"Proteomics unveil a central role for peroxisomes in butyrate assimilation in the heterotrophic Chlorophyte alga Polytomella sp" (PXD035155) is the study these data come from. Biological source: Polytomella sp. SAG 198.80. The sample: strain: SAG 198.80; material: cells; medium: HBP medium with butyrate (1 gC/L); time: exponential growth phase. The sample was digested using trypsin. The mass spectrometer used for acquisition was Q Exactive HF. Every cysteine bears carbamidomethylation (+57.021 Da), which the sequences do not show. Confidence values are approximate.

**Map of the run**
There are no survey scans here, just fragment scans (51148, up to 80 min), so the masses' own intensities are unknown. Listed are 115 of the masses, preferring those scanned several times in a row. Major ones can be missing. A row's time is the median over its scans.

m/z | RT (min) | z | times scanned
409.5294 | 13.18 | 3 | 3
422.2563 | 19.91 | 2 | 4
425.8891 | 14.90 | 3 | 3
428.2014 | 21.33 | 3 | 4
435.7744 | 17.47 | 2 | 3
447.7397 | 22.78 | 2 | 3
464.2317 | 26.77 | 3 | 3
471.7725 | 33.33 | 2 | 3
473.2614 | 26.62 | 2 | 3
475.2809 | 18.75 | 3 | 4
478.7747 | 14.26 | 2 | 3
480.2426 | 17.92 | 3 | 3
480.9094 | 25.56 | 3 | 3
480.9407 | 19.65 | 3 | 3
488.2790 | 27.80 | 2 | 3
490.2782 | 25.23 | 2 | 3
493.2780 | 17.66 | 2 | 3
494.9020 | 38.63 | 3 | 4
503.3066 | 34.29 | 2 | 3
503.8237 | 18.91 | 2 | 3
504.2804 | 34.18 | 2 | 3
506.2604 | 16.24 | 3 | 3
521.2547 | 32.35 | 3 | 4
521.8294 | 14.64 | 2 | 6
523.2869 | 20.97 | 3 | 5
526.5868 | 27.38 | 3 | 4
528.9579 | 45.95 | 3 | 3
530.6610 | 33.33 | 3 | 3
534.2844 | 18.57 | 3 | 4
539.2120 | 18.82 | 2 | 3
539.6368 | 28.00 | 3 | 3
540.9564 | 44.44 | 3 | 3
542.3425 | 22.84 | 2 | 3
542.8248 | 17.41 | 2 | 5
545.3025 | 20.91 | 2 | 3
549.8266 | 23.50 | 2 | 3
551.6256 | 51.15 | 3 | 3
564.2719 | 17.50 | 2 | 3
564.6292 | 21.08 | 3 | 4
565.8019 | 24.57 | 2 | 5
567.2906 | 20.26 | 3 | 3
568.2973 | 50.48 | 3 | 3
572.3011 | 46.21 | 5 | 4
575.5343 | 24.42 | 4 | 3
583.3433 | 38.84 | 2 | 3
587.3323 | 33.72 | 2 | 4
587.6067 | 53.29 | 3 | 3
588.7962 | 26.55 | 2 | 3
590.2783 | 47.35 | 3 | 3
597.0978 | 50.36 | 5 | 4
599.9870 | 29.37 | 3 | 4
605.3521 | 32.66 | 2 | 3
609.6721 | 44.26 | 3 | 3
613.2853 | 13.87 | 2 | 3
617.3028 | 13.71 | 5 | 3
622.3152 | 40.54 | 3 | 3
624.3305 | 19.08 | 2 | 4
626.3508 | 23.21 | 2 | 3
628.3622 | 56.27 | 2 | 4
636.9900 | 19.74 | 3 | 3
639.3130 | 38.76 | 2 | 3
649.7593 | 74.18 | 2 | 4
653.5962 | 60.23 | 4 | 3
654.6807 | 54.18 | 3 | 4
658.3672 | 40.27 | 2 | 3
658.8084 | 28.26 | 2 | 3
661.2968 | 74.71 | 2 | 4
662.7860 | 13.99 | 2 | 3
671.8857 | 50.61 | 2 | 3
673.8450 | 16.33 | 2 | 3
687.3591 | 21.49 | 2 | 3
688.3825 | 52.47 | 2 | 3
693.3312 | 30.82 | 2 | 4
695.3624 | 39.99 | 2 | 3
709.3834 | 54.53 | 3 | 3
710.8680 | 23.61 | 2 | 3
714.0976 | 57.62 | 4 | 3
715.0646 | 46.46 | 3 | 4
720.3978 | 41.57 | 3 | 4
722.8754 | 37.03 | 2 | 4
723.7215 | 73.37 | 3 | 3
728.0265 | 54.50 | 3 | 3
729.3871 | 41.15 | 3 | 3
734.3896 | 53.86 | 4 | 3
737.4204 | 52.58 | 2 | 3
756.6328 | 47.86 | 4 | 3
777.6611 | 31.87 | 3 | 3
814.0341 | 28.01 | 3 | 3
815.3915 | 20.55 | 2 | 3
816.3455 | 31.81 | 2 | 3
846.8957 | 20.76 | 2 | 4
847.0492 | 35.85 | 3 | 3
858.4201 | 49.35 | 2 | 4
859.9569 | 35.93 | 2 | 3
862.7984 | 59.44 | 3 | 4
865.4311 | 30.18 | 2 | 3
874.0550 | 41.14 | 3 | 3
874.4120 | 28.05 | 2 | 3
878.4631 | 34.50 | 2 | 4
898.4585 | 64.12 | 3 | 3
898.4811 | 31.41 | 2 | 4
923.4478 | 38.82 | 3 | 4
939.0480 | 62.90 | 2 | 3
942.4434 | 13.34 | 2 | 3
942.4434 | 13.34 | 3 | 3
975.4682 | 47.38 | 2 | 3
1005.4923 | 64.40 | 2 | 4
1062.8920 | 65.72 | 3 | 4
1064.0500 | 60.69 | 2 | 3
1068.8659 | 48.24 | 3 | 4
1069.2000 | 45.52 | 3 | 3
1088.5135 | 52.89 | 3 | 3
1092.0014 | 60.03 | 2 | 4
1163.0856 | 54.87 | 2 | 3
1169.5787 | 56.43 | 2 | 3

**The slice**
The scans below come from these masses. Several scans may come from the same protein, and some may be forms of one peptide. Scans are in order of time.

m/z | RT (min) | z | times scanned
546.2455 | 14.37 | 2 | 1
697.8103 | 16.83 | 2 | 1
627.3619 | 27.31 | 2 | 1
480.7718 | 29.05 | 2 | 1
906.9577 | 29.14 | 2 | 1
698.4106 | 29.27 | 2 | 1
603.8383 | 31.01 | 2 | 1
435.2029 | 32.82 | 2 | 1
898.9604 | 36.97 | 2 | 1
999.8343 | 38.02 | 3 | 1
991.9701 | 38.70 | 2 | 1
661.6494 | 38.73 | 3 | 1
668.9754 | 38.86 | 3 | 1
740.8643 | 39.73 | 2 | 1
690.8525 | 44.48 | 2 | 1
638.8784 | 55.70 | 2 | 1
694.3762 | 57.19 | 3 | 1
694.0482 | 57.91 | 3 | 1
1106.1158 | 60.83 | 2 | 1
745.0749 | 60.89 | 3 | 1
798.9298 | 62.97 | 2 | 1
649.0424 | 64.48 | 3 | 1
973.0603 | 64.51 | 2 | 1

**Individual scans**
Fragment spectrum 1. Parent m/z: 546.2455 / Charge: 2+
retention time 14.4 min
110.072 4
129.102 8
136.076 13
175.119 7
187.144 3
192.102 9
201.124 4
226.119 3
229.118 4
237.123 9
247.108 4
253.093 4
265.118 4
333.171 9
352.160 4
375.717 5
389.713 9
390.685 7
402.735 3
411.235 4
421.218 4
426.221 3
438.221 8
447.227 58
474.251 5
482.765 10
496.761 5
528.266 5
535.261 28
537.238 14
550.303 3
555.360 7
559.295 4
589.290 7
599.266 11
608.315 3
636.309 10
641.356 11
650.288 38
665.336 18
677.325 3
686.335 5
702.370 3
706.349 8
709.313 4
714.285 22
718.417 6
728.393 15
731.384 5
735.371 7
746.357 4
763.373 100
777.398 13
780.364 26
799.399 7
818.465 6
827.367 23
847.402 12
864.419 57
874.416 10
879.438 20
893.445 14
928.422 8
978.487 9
Match: YTLDNYM[Oxidation]R
P(correct): 0.99
Source protein: Farnesyl diphosphate synthase (PPAR00522_LOCUS9153, A0A7S0UVJ1, Polytomella parva)
Interpreted peaks:
- 763.373: y6-64
- 864.419: y7-64
- 650.288: y5-64
- 535.261: y4-64
- 827.367: y6
- 714.285: y5
- 537.238: p-18(2+)
- 136.076: immonium Y
- 599.266: y4
- 237.123: a2
- 928.422: y7
- 175.119: y1
- 421.218: y3-64
- 247.108: b2-18
- 265.118: b2

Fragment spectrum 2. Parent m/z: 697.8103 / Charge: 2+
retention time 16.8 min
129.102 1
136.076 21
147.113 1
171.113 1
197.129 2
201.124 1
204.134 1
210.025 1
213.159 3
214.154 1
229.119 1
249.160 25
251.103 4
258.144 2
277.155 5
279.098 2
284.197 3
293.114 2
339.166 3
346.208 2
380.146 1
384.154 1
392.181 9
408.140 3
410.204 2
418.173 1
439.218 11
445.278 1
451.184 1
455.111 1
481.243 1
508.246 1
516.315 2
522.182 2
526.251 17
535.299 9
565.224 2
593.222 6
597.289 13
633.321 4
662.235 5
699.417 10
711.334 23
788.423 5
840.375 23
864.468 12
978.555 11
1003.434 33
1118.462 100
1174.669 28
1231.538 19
Match: YLDYENASYEK
P(correct): 0.99
Source protein: Farnesyl diphosphate synthase (PPAR00522_LOCUS9153, A0A7S0UVJ1, Polytomella parva)
Interpreted peaks:
- 1118.462: y9
- 1003.434: y8
- 249.160: a2
- 711.334: y6
- 840.375: y7
- 136.076: immonium Y
- 1231.538: y10
- 526.251: y4
- 597.289: y5
- 439.218: y3
- 392.181: b3
- 277.155: b2
- 251.103: int SY
- 408.140: int DYE
- 258.144: y2-18
- 293.114: int YE
- 522.182: int DYEN
- 279.098: int DY
- 129.102: y1-18
- 147.113: y1
- 508.246: y4-18
- 380.146: int SYE
- 201.124: int LD-28
- 451.184: int ASYE
- 229.119: int LD

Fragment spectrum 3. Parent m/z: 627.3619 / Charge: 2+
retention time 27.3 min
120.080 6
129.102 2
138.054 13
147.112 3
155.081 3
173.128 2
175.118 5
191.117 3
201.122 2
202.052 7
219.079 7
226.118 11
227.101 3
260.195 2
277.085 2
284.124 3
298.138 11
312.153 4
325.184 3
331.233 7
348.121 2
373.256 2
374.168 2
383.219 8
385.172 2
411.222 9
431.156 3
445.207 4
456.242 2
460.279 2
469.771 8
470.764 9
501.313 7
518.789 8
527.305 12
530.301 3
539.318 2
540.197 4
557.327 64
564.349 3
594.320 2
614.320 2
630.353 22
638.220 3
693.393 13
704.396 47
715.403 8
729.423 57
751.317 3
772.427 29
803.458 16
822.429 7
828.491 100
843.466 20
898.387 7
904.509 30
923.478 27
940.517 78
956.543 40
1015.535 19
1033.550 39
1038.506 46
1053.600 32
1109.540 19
Match: ISPQVVEQVVR
P(correct): 0.99
Source protein: Carbonic anhydrase (PPAR00522_LOCUS15150, A0A7S0VDS3, Polytomella parva)
Interpreted peaks:
- 828.491: y7
- 729.423: y6
- 956.543: y8
- 1053.600: y9
- 630.353: y5
- 527.305: y9(2+)
- 518.789: y9-17(2+)
- 469.771: y8-18(2+)
- 501.313: y4
- 175.118: y1
- 325.184: int PQV
- 201.122: b2
- 456.242: int QVVE
- 173.128: a2
- 373.256: y3

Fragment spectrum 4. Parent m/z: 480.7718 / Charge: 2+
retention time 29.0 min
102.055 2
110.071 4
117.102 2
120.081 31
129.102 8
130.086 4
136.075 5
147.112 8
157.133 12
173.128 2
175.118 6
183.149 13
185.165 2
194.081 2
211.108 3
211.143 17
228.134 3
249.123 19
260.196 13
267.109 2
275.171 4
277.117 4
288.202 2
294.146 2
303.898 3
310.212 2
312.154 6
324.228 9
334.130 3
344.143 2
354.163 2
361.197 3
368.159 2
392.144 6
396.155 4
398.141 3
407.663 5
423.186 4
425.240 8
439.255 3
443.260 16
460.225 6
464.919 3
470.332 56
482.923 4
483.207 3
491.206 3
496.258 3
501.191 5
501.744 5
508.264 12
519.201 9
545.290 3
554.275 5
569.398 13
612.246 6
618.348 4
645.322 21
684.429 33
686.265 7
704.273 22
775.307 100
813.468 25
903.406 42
Match: FEDVPLIK
P(correct): 0.99
Source protein: Saposin B-type domain-containing protein (PPAR00522_LOCUS1324, A0A7S0Y9Y7, Polytomella parva)
Interpreted peaks:
- 470.332: y4
- 684.429: y6
- 120.081: immonium F
- 813.468: y7
- 249.123: a2
- 260.196: y2
- 569.398: y5
- 324.228: int PLI
- 129.102: y1-18
- 147.112: y1
- 425.240: int DVPL
- 312.154: int DVP
- 392.144: b3
- 130.086: y1-17
- 277.117: b2
- 310.212: int VPL
- 344.143: int EDV
- 102.055: immonium E

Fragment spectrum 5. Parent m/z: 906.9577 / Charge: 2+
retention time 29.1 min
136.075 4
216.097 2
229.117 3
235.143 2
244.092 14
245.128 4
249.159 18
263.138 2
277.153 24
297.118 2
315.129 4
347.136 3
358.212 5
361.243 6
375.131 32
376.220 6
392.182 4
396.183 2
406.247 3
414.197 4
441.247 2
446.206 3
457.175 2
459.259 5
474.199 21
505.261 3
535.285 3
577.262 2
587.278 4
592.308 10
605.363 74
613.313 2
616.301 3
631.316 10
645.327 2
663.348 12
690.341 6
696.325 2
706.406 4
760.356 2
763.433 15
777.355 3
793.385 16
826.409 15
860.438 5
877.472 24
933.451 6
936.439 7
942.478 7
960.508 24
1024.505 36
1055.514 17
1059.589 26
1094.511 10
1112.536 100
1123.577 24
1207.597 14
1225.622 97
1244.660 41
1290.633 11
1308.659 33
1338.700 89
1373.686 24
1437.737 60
Match: IYVEGQVM[Oxidation]NGTPFITK
P(correct): 0.90
Source protein: phosphoglycerate dehydrogenase (A6XGS4, Polytomella parva)
Interpreted peaks:
- 605.363: y5
- 1244.660: y12-64
- 1024.505: y9
- 1308.659: y12
- 960.508: y9-64
- 877.472: y8
- 277.153: b2
- 1123.577: y10
- 249.159: a2
- 763.433: y7
- 1290.633: y12-18
- 936.439: b8
- 690.341: b6
- 361.243: y3
- 376.220: b3
- 459.259: int TPFI
- 358.212: b3-18
- 860.438: y8-17
- 706.406: y6
- 136.075: immonium Y
- 414.197: int VEGQ
- 315.129: int EGQ
- 392.182: int YVE
- 505.261: b4
- 297.118: int EGQ-18

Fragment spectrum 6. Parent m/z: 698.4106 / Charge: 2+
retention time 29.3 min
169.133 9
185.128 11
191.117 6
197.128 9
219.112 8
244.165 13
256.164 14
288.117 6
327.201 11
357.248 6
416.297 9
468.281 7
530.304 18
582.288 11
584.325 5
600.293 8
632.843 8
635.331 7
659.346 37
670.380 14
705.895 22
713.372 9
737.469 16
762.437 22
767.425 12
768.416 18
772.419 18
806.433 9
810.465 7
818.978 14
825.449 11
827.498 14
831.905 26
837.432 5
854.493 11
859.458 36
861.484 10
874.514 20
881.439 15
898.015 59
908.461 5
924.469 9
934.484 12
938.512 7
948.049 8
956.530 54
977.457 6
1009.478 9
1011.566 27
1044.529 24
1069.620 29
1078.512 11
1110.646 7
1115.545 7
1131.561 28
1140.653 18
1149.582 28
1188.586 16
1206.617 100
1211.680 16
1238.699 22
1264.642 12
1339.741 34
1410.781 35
Match: LAAAIEQQTLLPK
P(correct): 0.99
Source protein: Farnesyl diphosphate synthase (PPAR00522_LOCUS9153, A0A7S0UVJ1, Polytomella parva)
Interpreted peaks:
- 956.530: y8
- 1069.620: y9
- 1140.653: y10
- 256.164: b3
- 827.498: y7
- 244.165: y2
- 327.201: b4
- 185.128: b2
- 825.449: b8
- 810.465: y7-17
- 357.248: y3

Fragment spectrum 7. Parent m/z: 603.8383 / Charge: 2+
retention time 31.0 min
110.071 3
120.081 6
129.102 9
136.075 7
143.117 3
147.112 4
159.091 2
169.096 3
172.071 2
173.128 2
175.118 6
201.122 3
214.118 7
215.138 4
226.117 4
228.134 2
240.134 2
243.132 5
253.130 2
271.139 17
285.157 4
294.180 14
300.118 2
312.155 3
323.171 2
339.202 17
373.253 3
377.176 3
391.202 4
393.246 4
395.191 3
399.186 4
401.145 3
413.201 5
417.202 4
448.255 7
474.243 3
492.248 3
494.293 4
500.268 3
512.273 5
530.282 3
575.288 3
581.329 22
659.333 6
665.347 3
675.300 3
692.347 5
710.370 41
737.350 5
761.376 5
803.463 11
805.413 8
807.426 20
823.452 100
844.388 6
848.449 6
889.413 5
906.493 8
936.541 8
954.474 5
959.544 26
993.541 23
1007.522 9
Match: VNGIIESTVFK
P(correct): 0.99
Source protein: phosphoglycerate dehydrogenase (A6XGS4, Polytomella parva)
Interpreted peaks:
- 823.452: y7
- 710.370: y6
- 581.329: y5
- 271.139: b3
- 294.180: y2
- 129.102: y1-18
- 936.541: y8
- 214.118: b2
- 120.081: immonium F
- 243.132: int IE
- 215.138: int IE-28
- 147.112: y1
- 393.246: y3
- 285.157: int NGI
- 494.293: y4
- 201.122: int TV
- 172.071: int NG
- 253.130: b3-18
- 173.128: int TV-28

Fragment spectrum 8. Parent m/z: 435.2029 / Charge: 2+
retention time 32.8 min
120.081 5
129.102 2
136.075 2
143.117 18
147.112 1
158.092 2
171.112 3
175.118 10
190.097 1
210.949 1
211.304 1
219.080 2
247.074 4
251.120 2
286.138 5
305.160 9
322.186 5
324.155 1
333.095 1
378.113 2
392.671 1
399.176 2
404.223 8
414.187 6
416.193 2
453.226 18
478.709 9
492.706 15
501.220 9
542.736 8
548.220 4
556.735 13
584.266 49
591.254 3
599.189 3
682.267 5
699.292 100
Match: GLDMMFR
P(correct): 0.99
Source protein: Glutamate--cysteine ligase (PPAR00522_LOCUS14924, A0A7S0V987, Polytomella parva)
Interpreted peaks:
- 699.292: y5
- 584.266: y4
- 143.117: a2
- 453.226: y3
- 175.118: y1
- 305.160: y2-17
- 682.267: y5-17
- 120.081: immonium F
- 286.138: b3
- 322.186: y2
- 247.074: int DM
- 548.220: b5
- 171.112: b2
- 158.092: y1-17
- 378.113: int DMM
- 219.080: int DM-28

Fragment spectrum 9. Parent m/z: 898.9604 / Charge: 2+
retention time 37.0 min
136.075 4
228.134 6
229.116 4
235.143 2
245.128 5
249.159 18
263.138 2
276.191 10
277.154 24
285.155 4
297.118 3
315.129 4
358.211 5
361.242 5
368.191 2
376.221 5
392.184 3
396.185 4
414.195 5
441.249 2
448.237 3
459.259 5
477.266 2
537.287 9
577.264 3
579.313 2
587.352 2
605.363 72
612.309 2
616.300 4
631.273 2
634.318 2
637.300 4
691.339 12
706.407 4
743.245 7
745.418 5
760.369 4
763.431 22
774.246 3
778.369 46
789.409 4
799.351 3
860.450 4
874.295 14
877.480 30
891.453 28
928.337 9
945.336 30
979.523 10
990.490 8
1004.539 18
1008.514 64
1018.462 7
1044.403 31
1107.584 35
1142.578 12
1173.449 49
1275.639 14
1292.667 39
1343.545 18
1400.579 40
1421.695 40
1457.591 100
Against scan 5, the neutral mass is about 15.99 Da lighter. Recurring here: that scan's b2, b3, y3, y5, y6, y7 and y8. Shifted by that mass: scan 5's y9 to 1008.514, y10 to 1107.584, y12 to 1292.667.
Match: IYVEGQVMNGTPFITK
P(correct): 0.99
Source protein: phosphoglycerate dehydrogenase (A6XGS4, Polytomella parva)
Interpreted peaks:
- 605.363: y5
- 1008.514: y9
- 1421.695: y13
- 1292.667: y12
- 1107.584: y10
- 877.480: y8
- 277.154: b2
- 763.431: y7
- 249.159: a2
- 1275.639: y12-17
- 228.134: int QV
- 358.211: b3-18
- 376.221: b3
- 745.418: y7-18
- 245.128: int PF
- 459.259: int TPFI
- 361.242: y3
- 414.195: int VEGQ
- 706.407: y6
- 136.075: immonium Y
- 285.155: int GQV
- 860.450: y8-17
- 315.129: int EGQ
- 789.409: b7
- 229.116: int VE
- 297.118: int EGQ-18
- 235.143: int YV-28
- 587.352: y5-18
- 263.138: int YV

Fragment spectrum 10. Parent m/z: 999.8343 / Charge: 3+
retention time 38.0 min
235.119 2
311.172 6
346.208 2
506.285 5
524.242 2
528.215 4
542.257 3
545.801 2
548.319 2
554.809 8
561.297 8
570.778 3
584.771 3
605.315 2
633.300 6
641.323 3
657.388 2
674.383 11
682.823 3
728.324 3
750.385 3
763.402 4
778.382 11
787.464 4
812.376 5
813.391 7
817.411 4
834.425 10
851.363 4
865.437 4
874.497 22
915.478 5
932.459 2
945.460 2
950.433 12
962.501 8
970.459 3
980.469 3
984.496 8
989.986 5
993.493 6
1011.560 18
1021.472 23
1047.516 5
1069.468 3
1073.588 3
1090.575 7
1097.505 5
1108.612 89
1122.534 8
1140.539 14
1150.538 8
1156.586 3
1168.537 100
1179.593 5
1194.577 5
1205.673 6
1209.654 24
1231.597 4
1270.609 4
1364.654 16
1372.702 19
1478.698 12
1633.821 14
Match: AVGEGQVHGDAFPVNFYTPHSILSQAQK
P(correct): 0.99
Source protein: Mitochondrial ATP synthase subunit delta (PPAR00522_LOCUS737, E6PBK6, Polytomella parva)
Interpreted peaks:
- 1168.537: b12
- 1108.612: y10
- 1209.654: y11
- 1021.472: b11
- 874.497: y8
- 1011.560: y9
- 1364.654: b14
- 1140.539: a12
- 1633.821: y14
- 950.433: b10
- 1478.698: b15
- 778.382: b8
- 674.383: y6
- 561.297: y5
- 554.809: y10(2+)
- 1150.538: b12-18
- 813.391: b16(2+)
- 311.172: int PVN
- 633.300: b13(2+)
- 915.478: y16(2+)
- 506.285: y9(2+)
- 1097.505: b21-17(2+)
- 817.411: y14(2+)
- 787.464: y7
- 641.323: b7
- 750.385: a8
- 542.257: b6
- 584.771: b12(2+)
- 682.823: b14(2+)
- 235.119: int PH
- 545.801: y10-18(2+)
- 524.242: b6-18
- 346.208: y3
- 548.319: int PHSIL

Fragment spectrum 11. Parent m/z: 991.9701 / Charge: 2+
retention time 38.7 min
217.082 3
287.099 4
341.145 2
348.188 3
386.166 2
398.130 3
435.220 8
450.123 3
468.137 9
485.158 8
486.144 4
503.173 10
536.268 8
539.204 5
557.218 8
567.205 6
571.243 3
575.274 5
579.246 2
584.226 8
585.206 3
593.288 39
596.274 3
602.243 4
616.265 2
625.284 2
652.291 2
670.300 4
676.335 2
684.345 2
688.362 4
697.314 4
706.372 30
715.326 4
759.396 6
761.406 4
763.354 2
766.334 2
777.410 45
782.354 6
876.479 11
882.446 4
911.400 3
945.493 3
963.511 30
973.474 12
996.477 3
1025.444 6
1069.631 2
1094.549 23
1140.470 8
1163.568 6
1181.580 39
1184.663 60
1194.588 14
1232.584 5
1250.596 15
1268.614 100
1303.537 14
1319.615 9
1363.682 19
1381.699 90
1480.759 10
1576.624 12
Match: SEGNDVLSSMSVALGTSNSK
P(correct): 0.99
Source protein: phosphoglycerate dehydrogenase (A6XGS4, Polytomella parva)
Interpreted peaks:
- 1268.614: y13
- 1381.699: y14
- 777.410: y8
- 593.288: y6
- 1181.580: y12
- 706.372: y7
- 963.511: y10
- 1094.549: y11
- 1363.682: y14-18
- 1250.596: y13-18
- 876.479: y9
- 1480.759: y15
- 503.173: b5
- 435.220: y4
- 536.268: y5
- 485.158: b5-18
- 584.226: b6-18
- 1163.568: y12-18
- 759.396: y8-18
- 575.274: y6-18
- 697.314: b7-18
- 602.243: b6
- 688.362: y7-18
- 486.144: b5-17
- 287.099: int GND
- 715.326: b7
- 945.493: y10-18
- 348.188: y3
- 217.082: b2
- 386.166: int GNDV

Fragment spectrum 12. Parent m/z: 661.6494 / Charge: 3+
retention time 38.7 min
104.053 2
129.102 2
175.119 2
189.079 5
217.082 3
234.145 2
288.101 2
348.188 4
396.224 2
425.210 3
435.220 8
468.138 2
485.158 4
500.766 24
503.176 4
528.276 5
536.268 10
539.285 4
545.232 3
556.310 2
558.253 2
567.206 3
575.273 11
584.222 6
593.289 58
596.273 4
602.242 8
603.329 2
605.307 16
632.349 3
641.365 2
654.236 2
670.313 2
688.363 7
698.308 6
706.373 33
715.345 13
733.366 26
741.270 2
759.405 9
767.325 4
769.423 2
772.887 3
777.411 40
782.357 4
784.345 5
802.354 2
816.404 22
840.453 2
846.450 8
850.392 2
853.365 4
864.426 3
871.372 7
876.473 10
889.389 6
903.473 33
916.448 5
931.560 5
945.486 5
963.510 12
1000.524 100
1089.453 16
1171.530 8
The same neutral mass as scan 11, in a different charge state and at about the same time. Recurring here: that scan's y3, y4, y5, y6, y7, y8, y9 and y10.
Match: SEGNDVLSSMSVALGTSNSK
P(correct): 0.99
Source protein: phosphoglycerate dehydrogenase (A6XGS4, Polytomella parva)
Interpreted peaks:
- 593.289: y6
- 777.411: y8
- 706.373: y7
- 1089.453: b11-18
- 963.510: y10
- 575.273: y6-18
- 536.268: y5
- 876.473: y9
- 759.405: y8-18
- 602.242: b6
- 435.220: y4
- 688.363: y7-18
- 871.372: b9-18
- 889.389: b9
- 784.345: b8-18
- 503.176: b5
- 485.158: b5-18
- 348.188: y3
- 217.082: b2
- 129.102: y1-18
- 234.145: y2
- 802.354: b8
- 104.053: immonium M

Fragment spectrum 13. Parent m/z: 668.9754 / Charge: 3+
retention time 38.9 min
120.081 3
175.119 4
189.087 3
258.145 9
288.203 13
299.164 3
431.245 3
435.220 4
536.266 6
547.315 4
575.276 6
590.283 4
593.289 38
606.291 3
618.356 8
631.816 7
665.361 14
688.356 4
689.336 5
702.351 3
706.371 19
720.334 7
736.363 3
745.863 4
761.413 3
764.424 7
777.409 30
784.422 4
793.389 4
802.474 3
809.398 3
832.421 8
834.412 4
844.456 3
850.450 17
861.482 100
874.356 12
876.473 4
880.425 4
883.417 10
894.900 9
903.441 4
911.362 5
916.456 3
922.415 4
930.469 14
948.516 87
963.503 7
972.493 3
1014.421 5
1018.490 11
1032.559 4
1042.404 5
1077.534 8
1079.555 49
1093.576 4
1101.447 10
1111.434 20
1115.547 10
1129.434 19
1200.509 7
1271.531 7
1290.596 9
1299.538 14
Match: unassigned

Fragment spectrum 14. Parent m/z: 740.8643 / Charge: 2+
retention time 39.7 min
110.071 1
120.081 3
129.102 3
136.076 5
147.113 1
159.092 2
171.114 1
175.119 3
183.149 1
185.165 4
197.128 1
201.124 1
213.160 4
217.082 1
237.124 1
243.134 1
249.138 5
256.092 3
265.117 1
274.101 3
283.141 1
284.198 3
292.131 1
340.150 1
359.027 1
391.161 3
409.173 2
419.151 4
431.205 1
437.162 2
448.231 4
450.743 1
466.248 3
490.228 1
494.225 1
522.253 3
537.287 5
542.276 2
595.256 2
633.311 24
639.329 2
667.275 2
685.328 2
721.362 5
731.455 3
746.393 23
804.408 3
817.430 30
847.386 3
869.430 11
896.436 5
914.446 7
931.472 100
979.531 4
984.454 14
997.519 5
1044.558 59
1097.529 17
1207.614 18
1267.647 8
Match: N[Deamidated]GTYINALGQSWR
P(correct): 0.90
Source protein: Glutamate--cysteine ligase (PPAR00522_LOCUS14924, A0A7S0V987, Polytomella parva)
Interpreted peaks:
- 931.472: y8
- 1044.558: y9
- 817.430: y7
- 633.311: y5
- 746.393: y6
- 1207.614: y10
- 914.446: y8-17
- 136.076: immonium Y
- 419.151: b4-18
- 448.231: y3
- 175.119: y1
- 256.092: b3-18
- 274.101: b3
- 409.173: a4
- 159.092: immonium W
- 437.162: b4
- 171.114: int LG
- 431.205: y3-17
- 265.117: int TY
- 237.124: int TY-28

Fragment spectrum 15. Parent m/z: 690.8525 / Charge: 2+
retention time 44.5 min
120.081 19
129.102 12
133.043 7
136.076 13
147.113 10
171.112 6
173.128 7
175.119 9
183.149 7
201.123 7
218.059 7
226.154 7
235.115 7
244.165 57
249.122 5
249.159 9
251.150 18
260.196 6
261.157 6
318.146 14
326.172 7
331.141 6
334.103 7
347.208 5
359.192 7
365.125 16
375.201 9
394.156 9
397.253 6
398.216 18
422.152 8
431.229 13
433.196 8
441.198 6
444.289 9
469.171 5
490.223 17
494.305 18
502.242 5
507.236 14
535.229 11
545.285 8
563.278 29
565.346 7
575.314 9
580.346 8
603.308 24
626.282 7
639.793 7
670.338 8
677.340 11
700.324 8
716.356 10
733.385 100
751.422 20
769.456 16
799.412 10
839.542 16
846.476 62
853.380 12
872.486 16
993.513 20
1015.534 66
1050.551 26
Match: LGCGFIGLGFDPK
P(correct): 0.99
Source protein: Glutamate--cysteine ligase (PPAR00522_LOCUS14924, A0A7S0V987, Polytomella parva)
Interpreted peaks:
- 733.385: y7
- 846.476: y8
- 244.165: y2
- 563.278: y5
- 1050.551: y10
- 120.081: immonium F
- 365.125: int CGF
- 507.236: a5
- 129.102: y1-18
- 535.229: b5
- 716.356: y7-17
- 147.113: y1
- 375.201: int GFIG
- 133.043: immonium C(cam)
- 359.192: y3
- 226.154: y2-18
- 171.112: b2
- 331.141: b3

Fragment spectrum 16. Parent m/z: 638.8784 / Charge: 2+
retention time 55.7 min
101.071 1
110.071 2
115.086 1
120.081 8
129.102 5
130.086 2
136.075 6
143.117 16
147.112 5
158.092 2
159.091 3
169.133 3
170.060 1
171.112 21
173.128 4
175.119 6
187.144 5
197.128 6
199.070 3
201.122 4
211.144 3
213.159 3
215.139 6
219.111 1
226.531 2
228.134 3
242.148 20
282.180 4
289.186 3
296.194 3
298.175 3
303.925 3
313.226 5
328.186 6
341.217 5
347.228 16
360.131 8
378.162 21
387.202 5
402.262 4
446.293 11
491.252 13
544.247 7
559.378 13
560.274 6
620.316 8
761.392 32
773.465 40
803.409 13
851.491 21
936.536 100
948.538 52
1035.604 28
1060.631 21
Match: GLAVYDVLVSLK
P(correct): 0.99
Source protein: Farnesyl diphosphate synthase (PPAR00522_LOCUS9153, A0A7S0UVJ1, Polytomella parva)
Interpreted peaks:
- 936.536: y8
- 1035.604: y9
- 378.162: int VYD
- 171.112: b2
- 242.148: b3
- 143.117: a2
- 347.228: y3
- 559.378: y5
- 446.293: y4
- 328.186: int DVL
- 136.075: immonium Y
- 147.112: y1
- 129.102: y1-18
- 341.217: b4
- 201.122: int SL
- 173.128: int SL-28
- 213.159: int VL
- 130.086: y1-17

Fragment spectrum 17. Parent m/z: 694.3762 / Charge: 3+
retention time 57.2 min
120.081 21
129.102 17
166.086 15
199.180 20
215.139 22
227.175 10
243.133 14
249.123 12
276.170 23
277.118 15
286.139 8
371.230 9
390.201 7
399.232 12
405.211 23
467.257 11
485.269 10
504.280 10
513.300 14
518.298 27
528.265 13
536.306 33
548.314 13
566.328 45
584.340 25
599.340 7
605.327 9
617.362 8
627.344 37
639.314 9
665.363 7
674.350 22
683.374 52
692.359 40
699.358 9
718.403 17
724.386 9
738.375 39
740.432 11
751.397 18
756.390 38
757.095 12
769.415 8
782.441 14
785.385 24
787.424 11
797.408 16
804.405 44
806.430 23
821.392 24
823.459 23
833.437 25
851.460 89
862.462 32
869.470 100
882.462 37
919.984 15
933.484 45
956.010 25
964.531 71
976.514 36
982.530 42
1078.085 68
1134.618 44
Match: EINKVN[Deamidated]GIIESTVFKELF
P(correct): 0.98
Source protein: phosphoglycerate dehydrogenase (A6XGS4, Polytomella parva)
Interpreted peaks:
- 869.470: b8
- 851.460: b8-18
- 964.531: b9-18
- 683.374: y5
- 566.328: b5-18
- 738.375: b7-18
- 756.390: b7
- 536.306: y4
- 518.298: y4-18
- 584.340: b5
- 276.170: int FK
- 405.211: int FKE
- 215.139: a2
- 120.081: immonium F
- 199.180: int II-28
- 919.984: y16(2+)
- 166.086: y1
- 243.133: b2
- 782.441: y6
- 467.257: b4-18
- 227.175: int II
- 504.280: int VFKE
- 485.269: b4
- 699.358: b6
- 371.230: int KEL
- 286.139: int N[Deamidated]GI
- 390.201: y3-18
- 665.363: y5-18

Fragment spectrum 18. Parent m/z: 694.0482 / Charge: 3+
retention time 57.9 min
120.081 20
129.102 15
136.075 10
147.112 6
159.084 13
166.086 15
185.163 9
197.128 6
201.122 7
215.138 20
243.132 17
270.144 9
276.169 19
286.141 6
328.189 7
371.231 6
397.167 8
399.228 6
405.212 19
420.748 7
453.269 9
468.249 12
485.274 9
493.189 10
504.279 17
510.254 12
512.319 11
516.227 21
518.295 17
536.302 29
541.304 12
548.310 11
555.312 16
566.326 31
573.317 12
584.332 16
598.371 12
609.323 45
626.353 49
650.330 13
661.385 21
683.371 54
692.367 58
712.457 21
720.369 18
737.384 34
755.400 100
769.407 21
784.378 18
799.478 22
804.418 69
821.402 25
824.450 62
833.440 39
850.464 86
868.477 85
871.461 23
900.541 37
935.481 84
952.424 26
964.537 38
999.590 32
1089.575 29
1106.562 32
Compared with scan 17, this peptide measures about 0.98 Da lighter. Recurring here: scan 17's b2, b4, b5, y1, y4 and y5. Shifted by that mass: scan 17's b7 to 755.400, b8 to 868.477.
Match: EINKVNGIIESTVFKELF
P(correct): 0.90
Source protein: phosphoglycerate dehydrogenase (A6XGS4, Polytomella parva)
Interpreted peaks:
- 755.400: b7
- 850.464: b8-18
- 868.477: b8
- 683.371: y5
- 964.537: b9-17
- 737.384: b7-18
- 566.326: b5-18
- 536.302: y4
- 120.081: immonium F
- 215.138: a2
- 405.212: int FKE
- 504.279: int VFKE
- 518.295: y4-18
- 243.132: b2
- 584.332: b5
- 166.086: y1
- 468.249: b4-17
- 485.274: b4
- 399.228: int KVNG

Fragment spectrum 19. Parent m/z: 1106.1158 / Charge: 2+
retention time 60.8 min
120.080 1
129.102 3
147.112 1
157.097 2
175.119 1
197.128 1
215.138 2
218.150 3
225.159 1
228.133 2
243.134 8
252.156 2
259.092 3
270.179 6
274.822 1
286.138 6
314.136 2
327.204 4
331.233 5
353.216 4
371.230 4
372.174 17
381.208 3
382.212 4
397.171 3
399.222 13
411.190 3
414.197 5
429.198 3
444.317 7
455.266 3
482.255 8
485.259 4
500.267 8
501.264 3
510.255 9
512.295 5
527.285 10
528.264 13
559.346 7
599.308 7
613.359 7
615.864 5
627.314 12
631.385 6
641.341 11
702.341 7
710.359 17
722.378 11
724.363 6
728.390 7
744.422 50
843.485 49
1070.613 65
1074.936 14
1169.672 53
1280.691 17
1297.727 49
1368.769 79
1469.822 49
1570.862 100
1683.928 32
Match: GVLEEITTAQVNLVNADLLAK
P(correct): 0.99
Source protein: phosphoglycerate dehydrogenase (A6XGS4, Polytomella parva)
Interpreted peaks:
- 1570.862: y15
- 1368.769: y13
- 1070.613: y10
- 1169.672: y11
- 744.422: y7
- 1297.727: y12
- 843.485: y8
- 1469.822: y14
- 1683.928: y16
- 372.174: int LEE
- 1280.691: y12-17
- 528.264: b5
- 399.222: b4
- 641.341: b6
- 510.255: b5-18
- 243.134: int LE
- 500.267: a5
- 613.359: y6-17
- 559.346: y5
- 444.317: y4
- 270.179: b3
- 414.197: int NADL
- 331.233: y3
- 485.259: int LEEI
- 259.092: int EE
- 381.208: b4-18
- 129.102: a2
- 218.150: y2
- 157.097: b2
- 215.138: int IT
- 228.133: int QV
- 147.112: y1
- 197.128: int IT-18

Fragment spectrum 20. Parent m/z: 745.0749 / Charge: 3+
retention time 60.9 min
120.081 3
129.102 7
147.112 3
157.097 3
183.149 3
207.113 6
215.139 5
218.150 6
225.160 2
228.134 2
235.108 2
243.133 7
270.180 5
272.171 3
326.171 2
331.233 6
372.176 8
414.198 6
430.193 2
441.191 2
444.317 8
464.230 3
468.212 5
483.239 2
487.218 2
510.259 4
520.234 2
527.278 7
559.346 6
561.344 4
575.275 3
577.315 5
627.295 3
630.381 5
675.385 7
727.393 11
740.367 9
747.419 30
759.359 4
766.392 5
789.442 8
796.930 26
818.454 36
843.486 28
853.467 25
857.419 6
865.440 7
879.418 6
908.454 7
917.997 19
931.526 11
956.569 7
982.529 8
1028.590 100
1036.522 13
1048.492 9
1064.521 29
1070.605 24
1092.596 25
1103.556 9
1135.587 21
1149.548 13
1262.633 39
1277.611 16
Match: none found

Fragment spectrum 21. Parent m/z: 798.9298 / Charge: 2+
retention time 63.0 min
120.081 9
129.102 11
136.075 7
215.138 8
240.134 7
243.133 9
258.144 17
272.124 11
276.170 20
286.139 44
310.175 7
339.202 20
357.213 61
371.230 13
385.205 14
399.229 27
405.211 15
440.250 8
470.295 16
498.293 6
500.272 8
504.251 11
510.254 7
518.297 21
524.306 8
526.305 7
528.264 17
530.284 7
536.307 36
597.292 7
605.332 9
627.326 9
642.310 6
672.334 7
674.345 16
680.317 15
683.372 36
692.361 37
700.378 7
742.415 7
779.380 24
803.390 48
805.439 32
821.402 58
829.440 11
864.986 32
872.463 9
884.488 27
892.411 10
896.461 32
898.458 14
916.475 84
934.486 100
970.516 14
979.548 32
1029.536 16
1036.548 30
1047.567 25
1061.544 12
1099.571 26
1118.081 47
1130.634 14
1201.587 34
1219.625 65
Compared with scan 17, this peptide measures about 484.26 Da lighter. The peaks in common include that scan's y4 and y5. Shifted by that mass: scan 17's b7 to 272.124 (b3 here), b8 to 385.205 (b4 here).
Match: VN[Deamidated]GIIESTVFKELF
P(correct): 0.75
Source protein: phosphoglycerate dehydrogenase (A6XGS4, Polytomella parva), if the peptide is right
Interpreted peaks:
- 357.213: a4
- 683.372: y5
- 536.307: y4
- 896.461: b9-18
- 1099.571: y9
- 518.297: y4-18
- 470.295: a5
- 385.205: b4
- 970.516: y8
- 1061.544: b10
- 272.124: b3
- 120.081: immonium F
- 627.326: b6
- 498.293: b5

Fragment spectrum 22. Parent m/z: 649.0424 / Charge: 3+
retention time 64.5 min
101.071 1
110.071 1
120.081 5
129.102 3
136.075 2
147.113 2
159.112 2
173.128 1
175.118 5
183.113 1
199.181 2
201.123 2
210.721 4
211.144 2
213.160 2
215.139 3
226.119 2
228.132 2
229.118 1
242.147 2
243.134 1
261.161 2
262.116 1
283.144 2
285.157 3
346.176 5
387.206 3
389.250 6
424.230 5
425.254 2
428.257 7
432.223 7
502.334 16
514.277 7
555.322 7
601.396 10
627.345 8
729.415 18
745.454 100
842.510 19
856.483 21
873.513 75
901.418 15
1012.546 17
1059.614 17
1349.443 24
Match: IGNFLVELSVQGSVLLTR
P(correct): 0.99
Source protein: phosphoglycerate dehydrogenase (A6XGS4, Polytomella parva)
Interpreted peaks:
- 745.454: y7
- 873.513: y8
- 856.483: y8-17
- 1059.614: y10
- 502.334: y4
- 601.396: y5
- 627.345: b6-17
- 428.257: y8-18(2+)
- 432.223: b4
- 389.250: y3
- 120.081: immonium F
- 175.118: y1
- 215.139: int LT
- 285.157: b3
- 201.123: int LS
- 261.161: int FL
- 228.132: int VQ
- 213.160: int LV
- 229.118: int VE
- 262.116: int NF
- 243.134: int EL
- 183.113: int LS-18
- 173.128: int LS-28
- 101.071: immonium Q

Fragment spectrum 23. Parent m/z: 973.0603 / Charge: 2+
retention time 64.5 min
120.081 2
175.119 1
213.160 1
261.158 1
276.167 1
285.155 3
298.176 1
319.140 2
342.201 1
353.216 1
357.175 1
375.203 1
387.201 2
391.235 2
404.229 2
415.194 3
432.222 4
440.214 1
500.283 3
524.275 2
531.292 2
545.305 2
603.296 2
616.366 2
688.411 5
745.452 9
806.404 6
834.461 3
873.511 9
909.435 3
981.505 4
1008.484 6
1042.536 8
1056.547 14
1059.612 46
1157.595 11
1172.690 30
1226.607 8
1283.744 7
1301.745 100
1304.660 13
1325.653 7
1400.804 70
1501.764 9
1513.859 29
Same neutral mass as scan 22, in a different charge state and at about the same time. The peaks in common include scan 22's b3, b4, y1, y7, y8 and y10.
Match: IGNFLVELSVQGSVLLTR
P(correct): 0.99
Source protein: phosphoglycerate dehydrogenase (A6XGS4, Polytomella parva)
Interpreted peaks:
- 1301.745: y12
- 1400.804: y13
- 1059.612: y10
- 1172.690: y11
- 745.452: y7
- 873.511: y8
- 432.222: b4
- 415.194: b4-17
- 285.155: b3
- 319.140: int GNF
- 120.081: immonium F
- 404.229: a4
- 545.305: b5
- 175.119: y1
- 375.203: int NFL
- 342.201: int LVE
- 276.167: y2
- 261.158: int FL
- 213.160: int LV

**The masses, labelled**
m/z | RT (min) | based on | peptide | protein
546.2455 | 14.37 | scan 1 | YTLDNYM[Oxidation]R | Farnesyl diphosphate synthase (A0A7S0UVJ1)
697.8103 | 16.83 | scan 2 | YLDYENASYEK | Farnesyl diphosphate synthase (A0A7S0UVJ1)
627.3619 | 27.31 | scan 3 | ISPQVVEQVVR | Carbonic anhydrase (A0A7S0VDS3)
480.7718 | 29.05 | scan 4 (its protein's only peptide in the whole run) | FEDVPLIK | Saposin B-type domain-containing protein (A0A7S0Y9Y7) (rests on one peptide)
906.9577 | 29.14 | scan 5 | IYVEGQVM[Oxidation]NGTPFITK | phosphoglycerate dehydrogenase (A6XGS4)
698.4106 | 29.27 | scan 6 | LAAAIEQQTLLPK | Farnesyl diphosphate synthase (A0A7S0UVJ1)
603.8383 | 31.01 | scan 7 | VNGIIESTVFK | phosphoglycerate dehydrogenase (A6XGS4)
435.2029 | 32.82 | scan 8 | GLDMMFR | Glutamate--cysteine ligase (A0A7S0V987)
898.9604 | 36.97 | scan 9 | IYVEGQVMNGTPFITK | phosphoglycerate dehydrogenase (A6XGS4)
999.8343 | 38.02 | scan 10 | AVGEGQVHGDAFPVNFYTPHSILSQAQK | Mitochondrial ATP synthase subunit delta (E6PBK6)
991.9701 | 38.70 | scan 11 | SEGNDVLSSMSVALGTSNSK | phosphoglycerate dehydrogenase (A6XGS4)
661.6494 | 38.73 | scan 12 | SEGNDVLSSMSVALGTSNSK | phosphoglycerate dehydrogenase (A6XGS4)
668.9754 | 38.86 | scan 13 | not assigned | -
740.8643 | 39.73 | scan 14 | N[Deamidated]GTYINALGQSWR | Glutamate--cysteine ligase (A0A7S0V987)
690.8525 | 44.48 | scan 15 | LGCGFIGLGFDPK | Glutamate--cysteine ligase (A0A7S0V987)
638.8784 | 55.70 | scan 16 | GLAVYDVLVSLK | Farnesyl diphosphate synthase (A0A7S0UVJ1)
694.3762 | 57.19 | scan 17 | EINKVN[Deamidated]GIIESTVFKELF | phosphoglycerate dehydrogenase (A6XGS4)
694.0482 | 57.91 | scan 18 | EINKVNGIIESTVFKELF | phosphoglycerate dehydrogenase (A6XGS4)
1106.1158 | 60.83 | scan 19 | GVLEEITTAQVNLVNADLLAK | phosphoglycerate dehydrogenase (A6XGS4)
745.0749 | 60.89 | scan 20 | not assigned | -
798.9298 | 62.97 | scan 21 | VN[Deamidated]GIIESTVFKELF (uncertain) | phosphoglycerate dehydrogenase (A6XGS4), if the peptide is right
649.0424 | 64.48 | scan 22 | IGNFLVELSVQGSVLLTR | phosphoglycerate dehydrogenase (A6XGS4)
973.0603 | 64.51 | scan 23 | IGNFLVELSVQGSVLLTR | phosphoglycerate dehydrogenase (A6XGS4)

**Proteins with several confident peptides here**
- Scans 1, 2, 6 and 16: 4 peptides of Farnesyl diphosphate synthase (PPAR00522_LOCUS9153, A0A7S0UVJ1, Polytomella parva). These scans cover residues 62-73, 189-196 and 315-338 of its 353 residues.
- Scans 5, 7, 9, 11, 12, 17, 18, 19, 22 and 23: 6 peptides of phosphoglycerate dehydrogenase (A6XGS4, Polytomella parva). These scans cover residues 26-46, 59-78, 89-122 and 174-191 of its 191 residues. Scan 21 may belong here too.
- Scans 8, 14 and 15: 3 peptides of Glutamate--cysteine ligase (PPAR00522_LOCUS14924, A0A7S0V987, Polytomella parva). These scans cover residues 164-176, 204-210 and 304-316 of its 483 residues.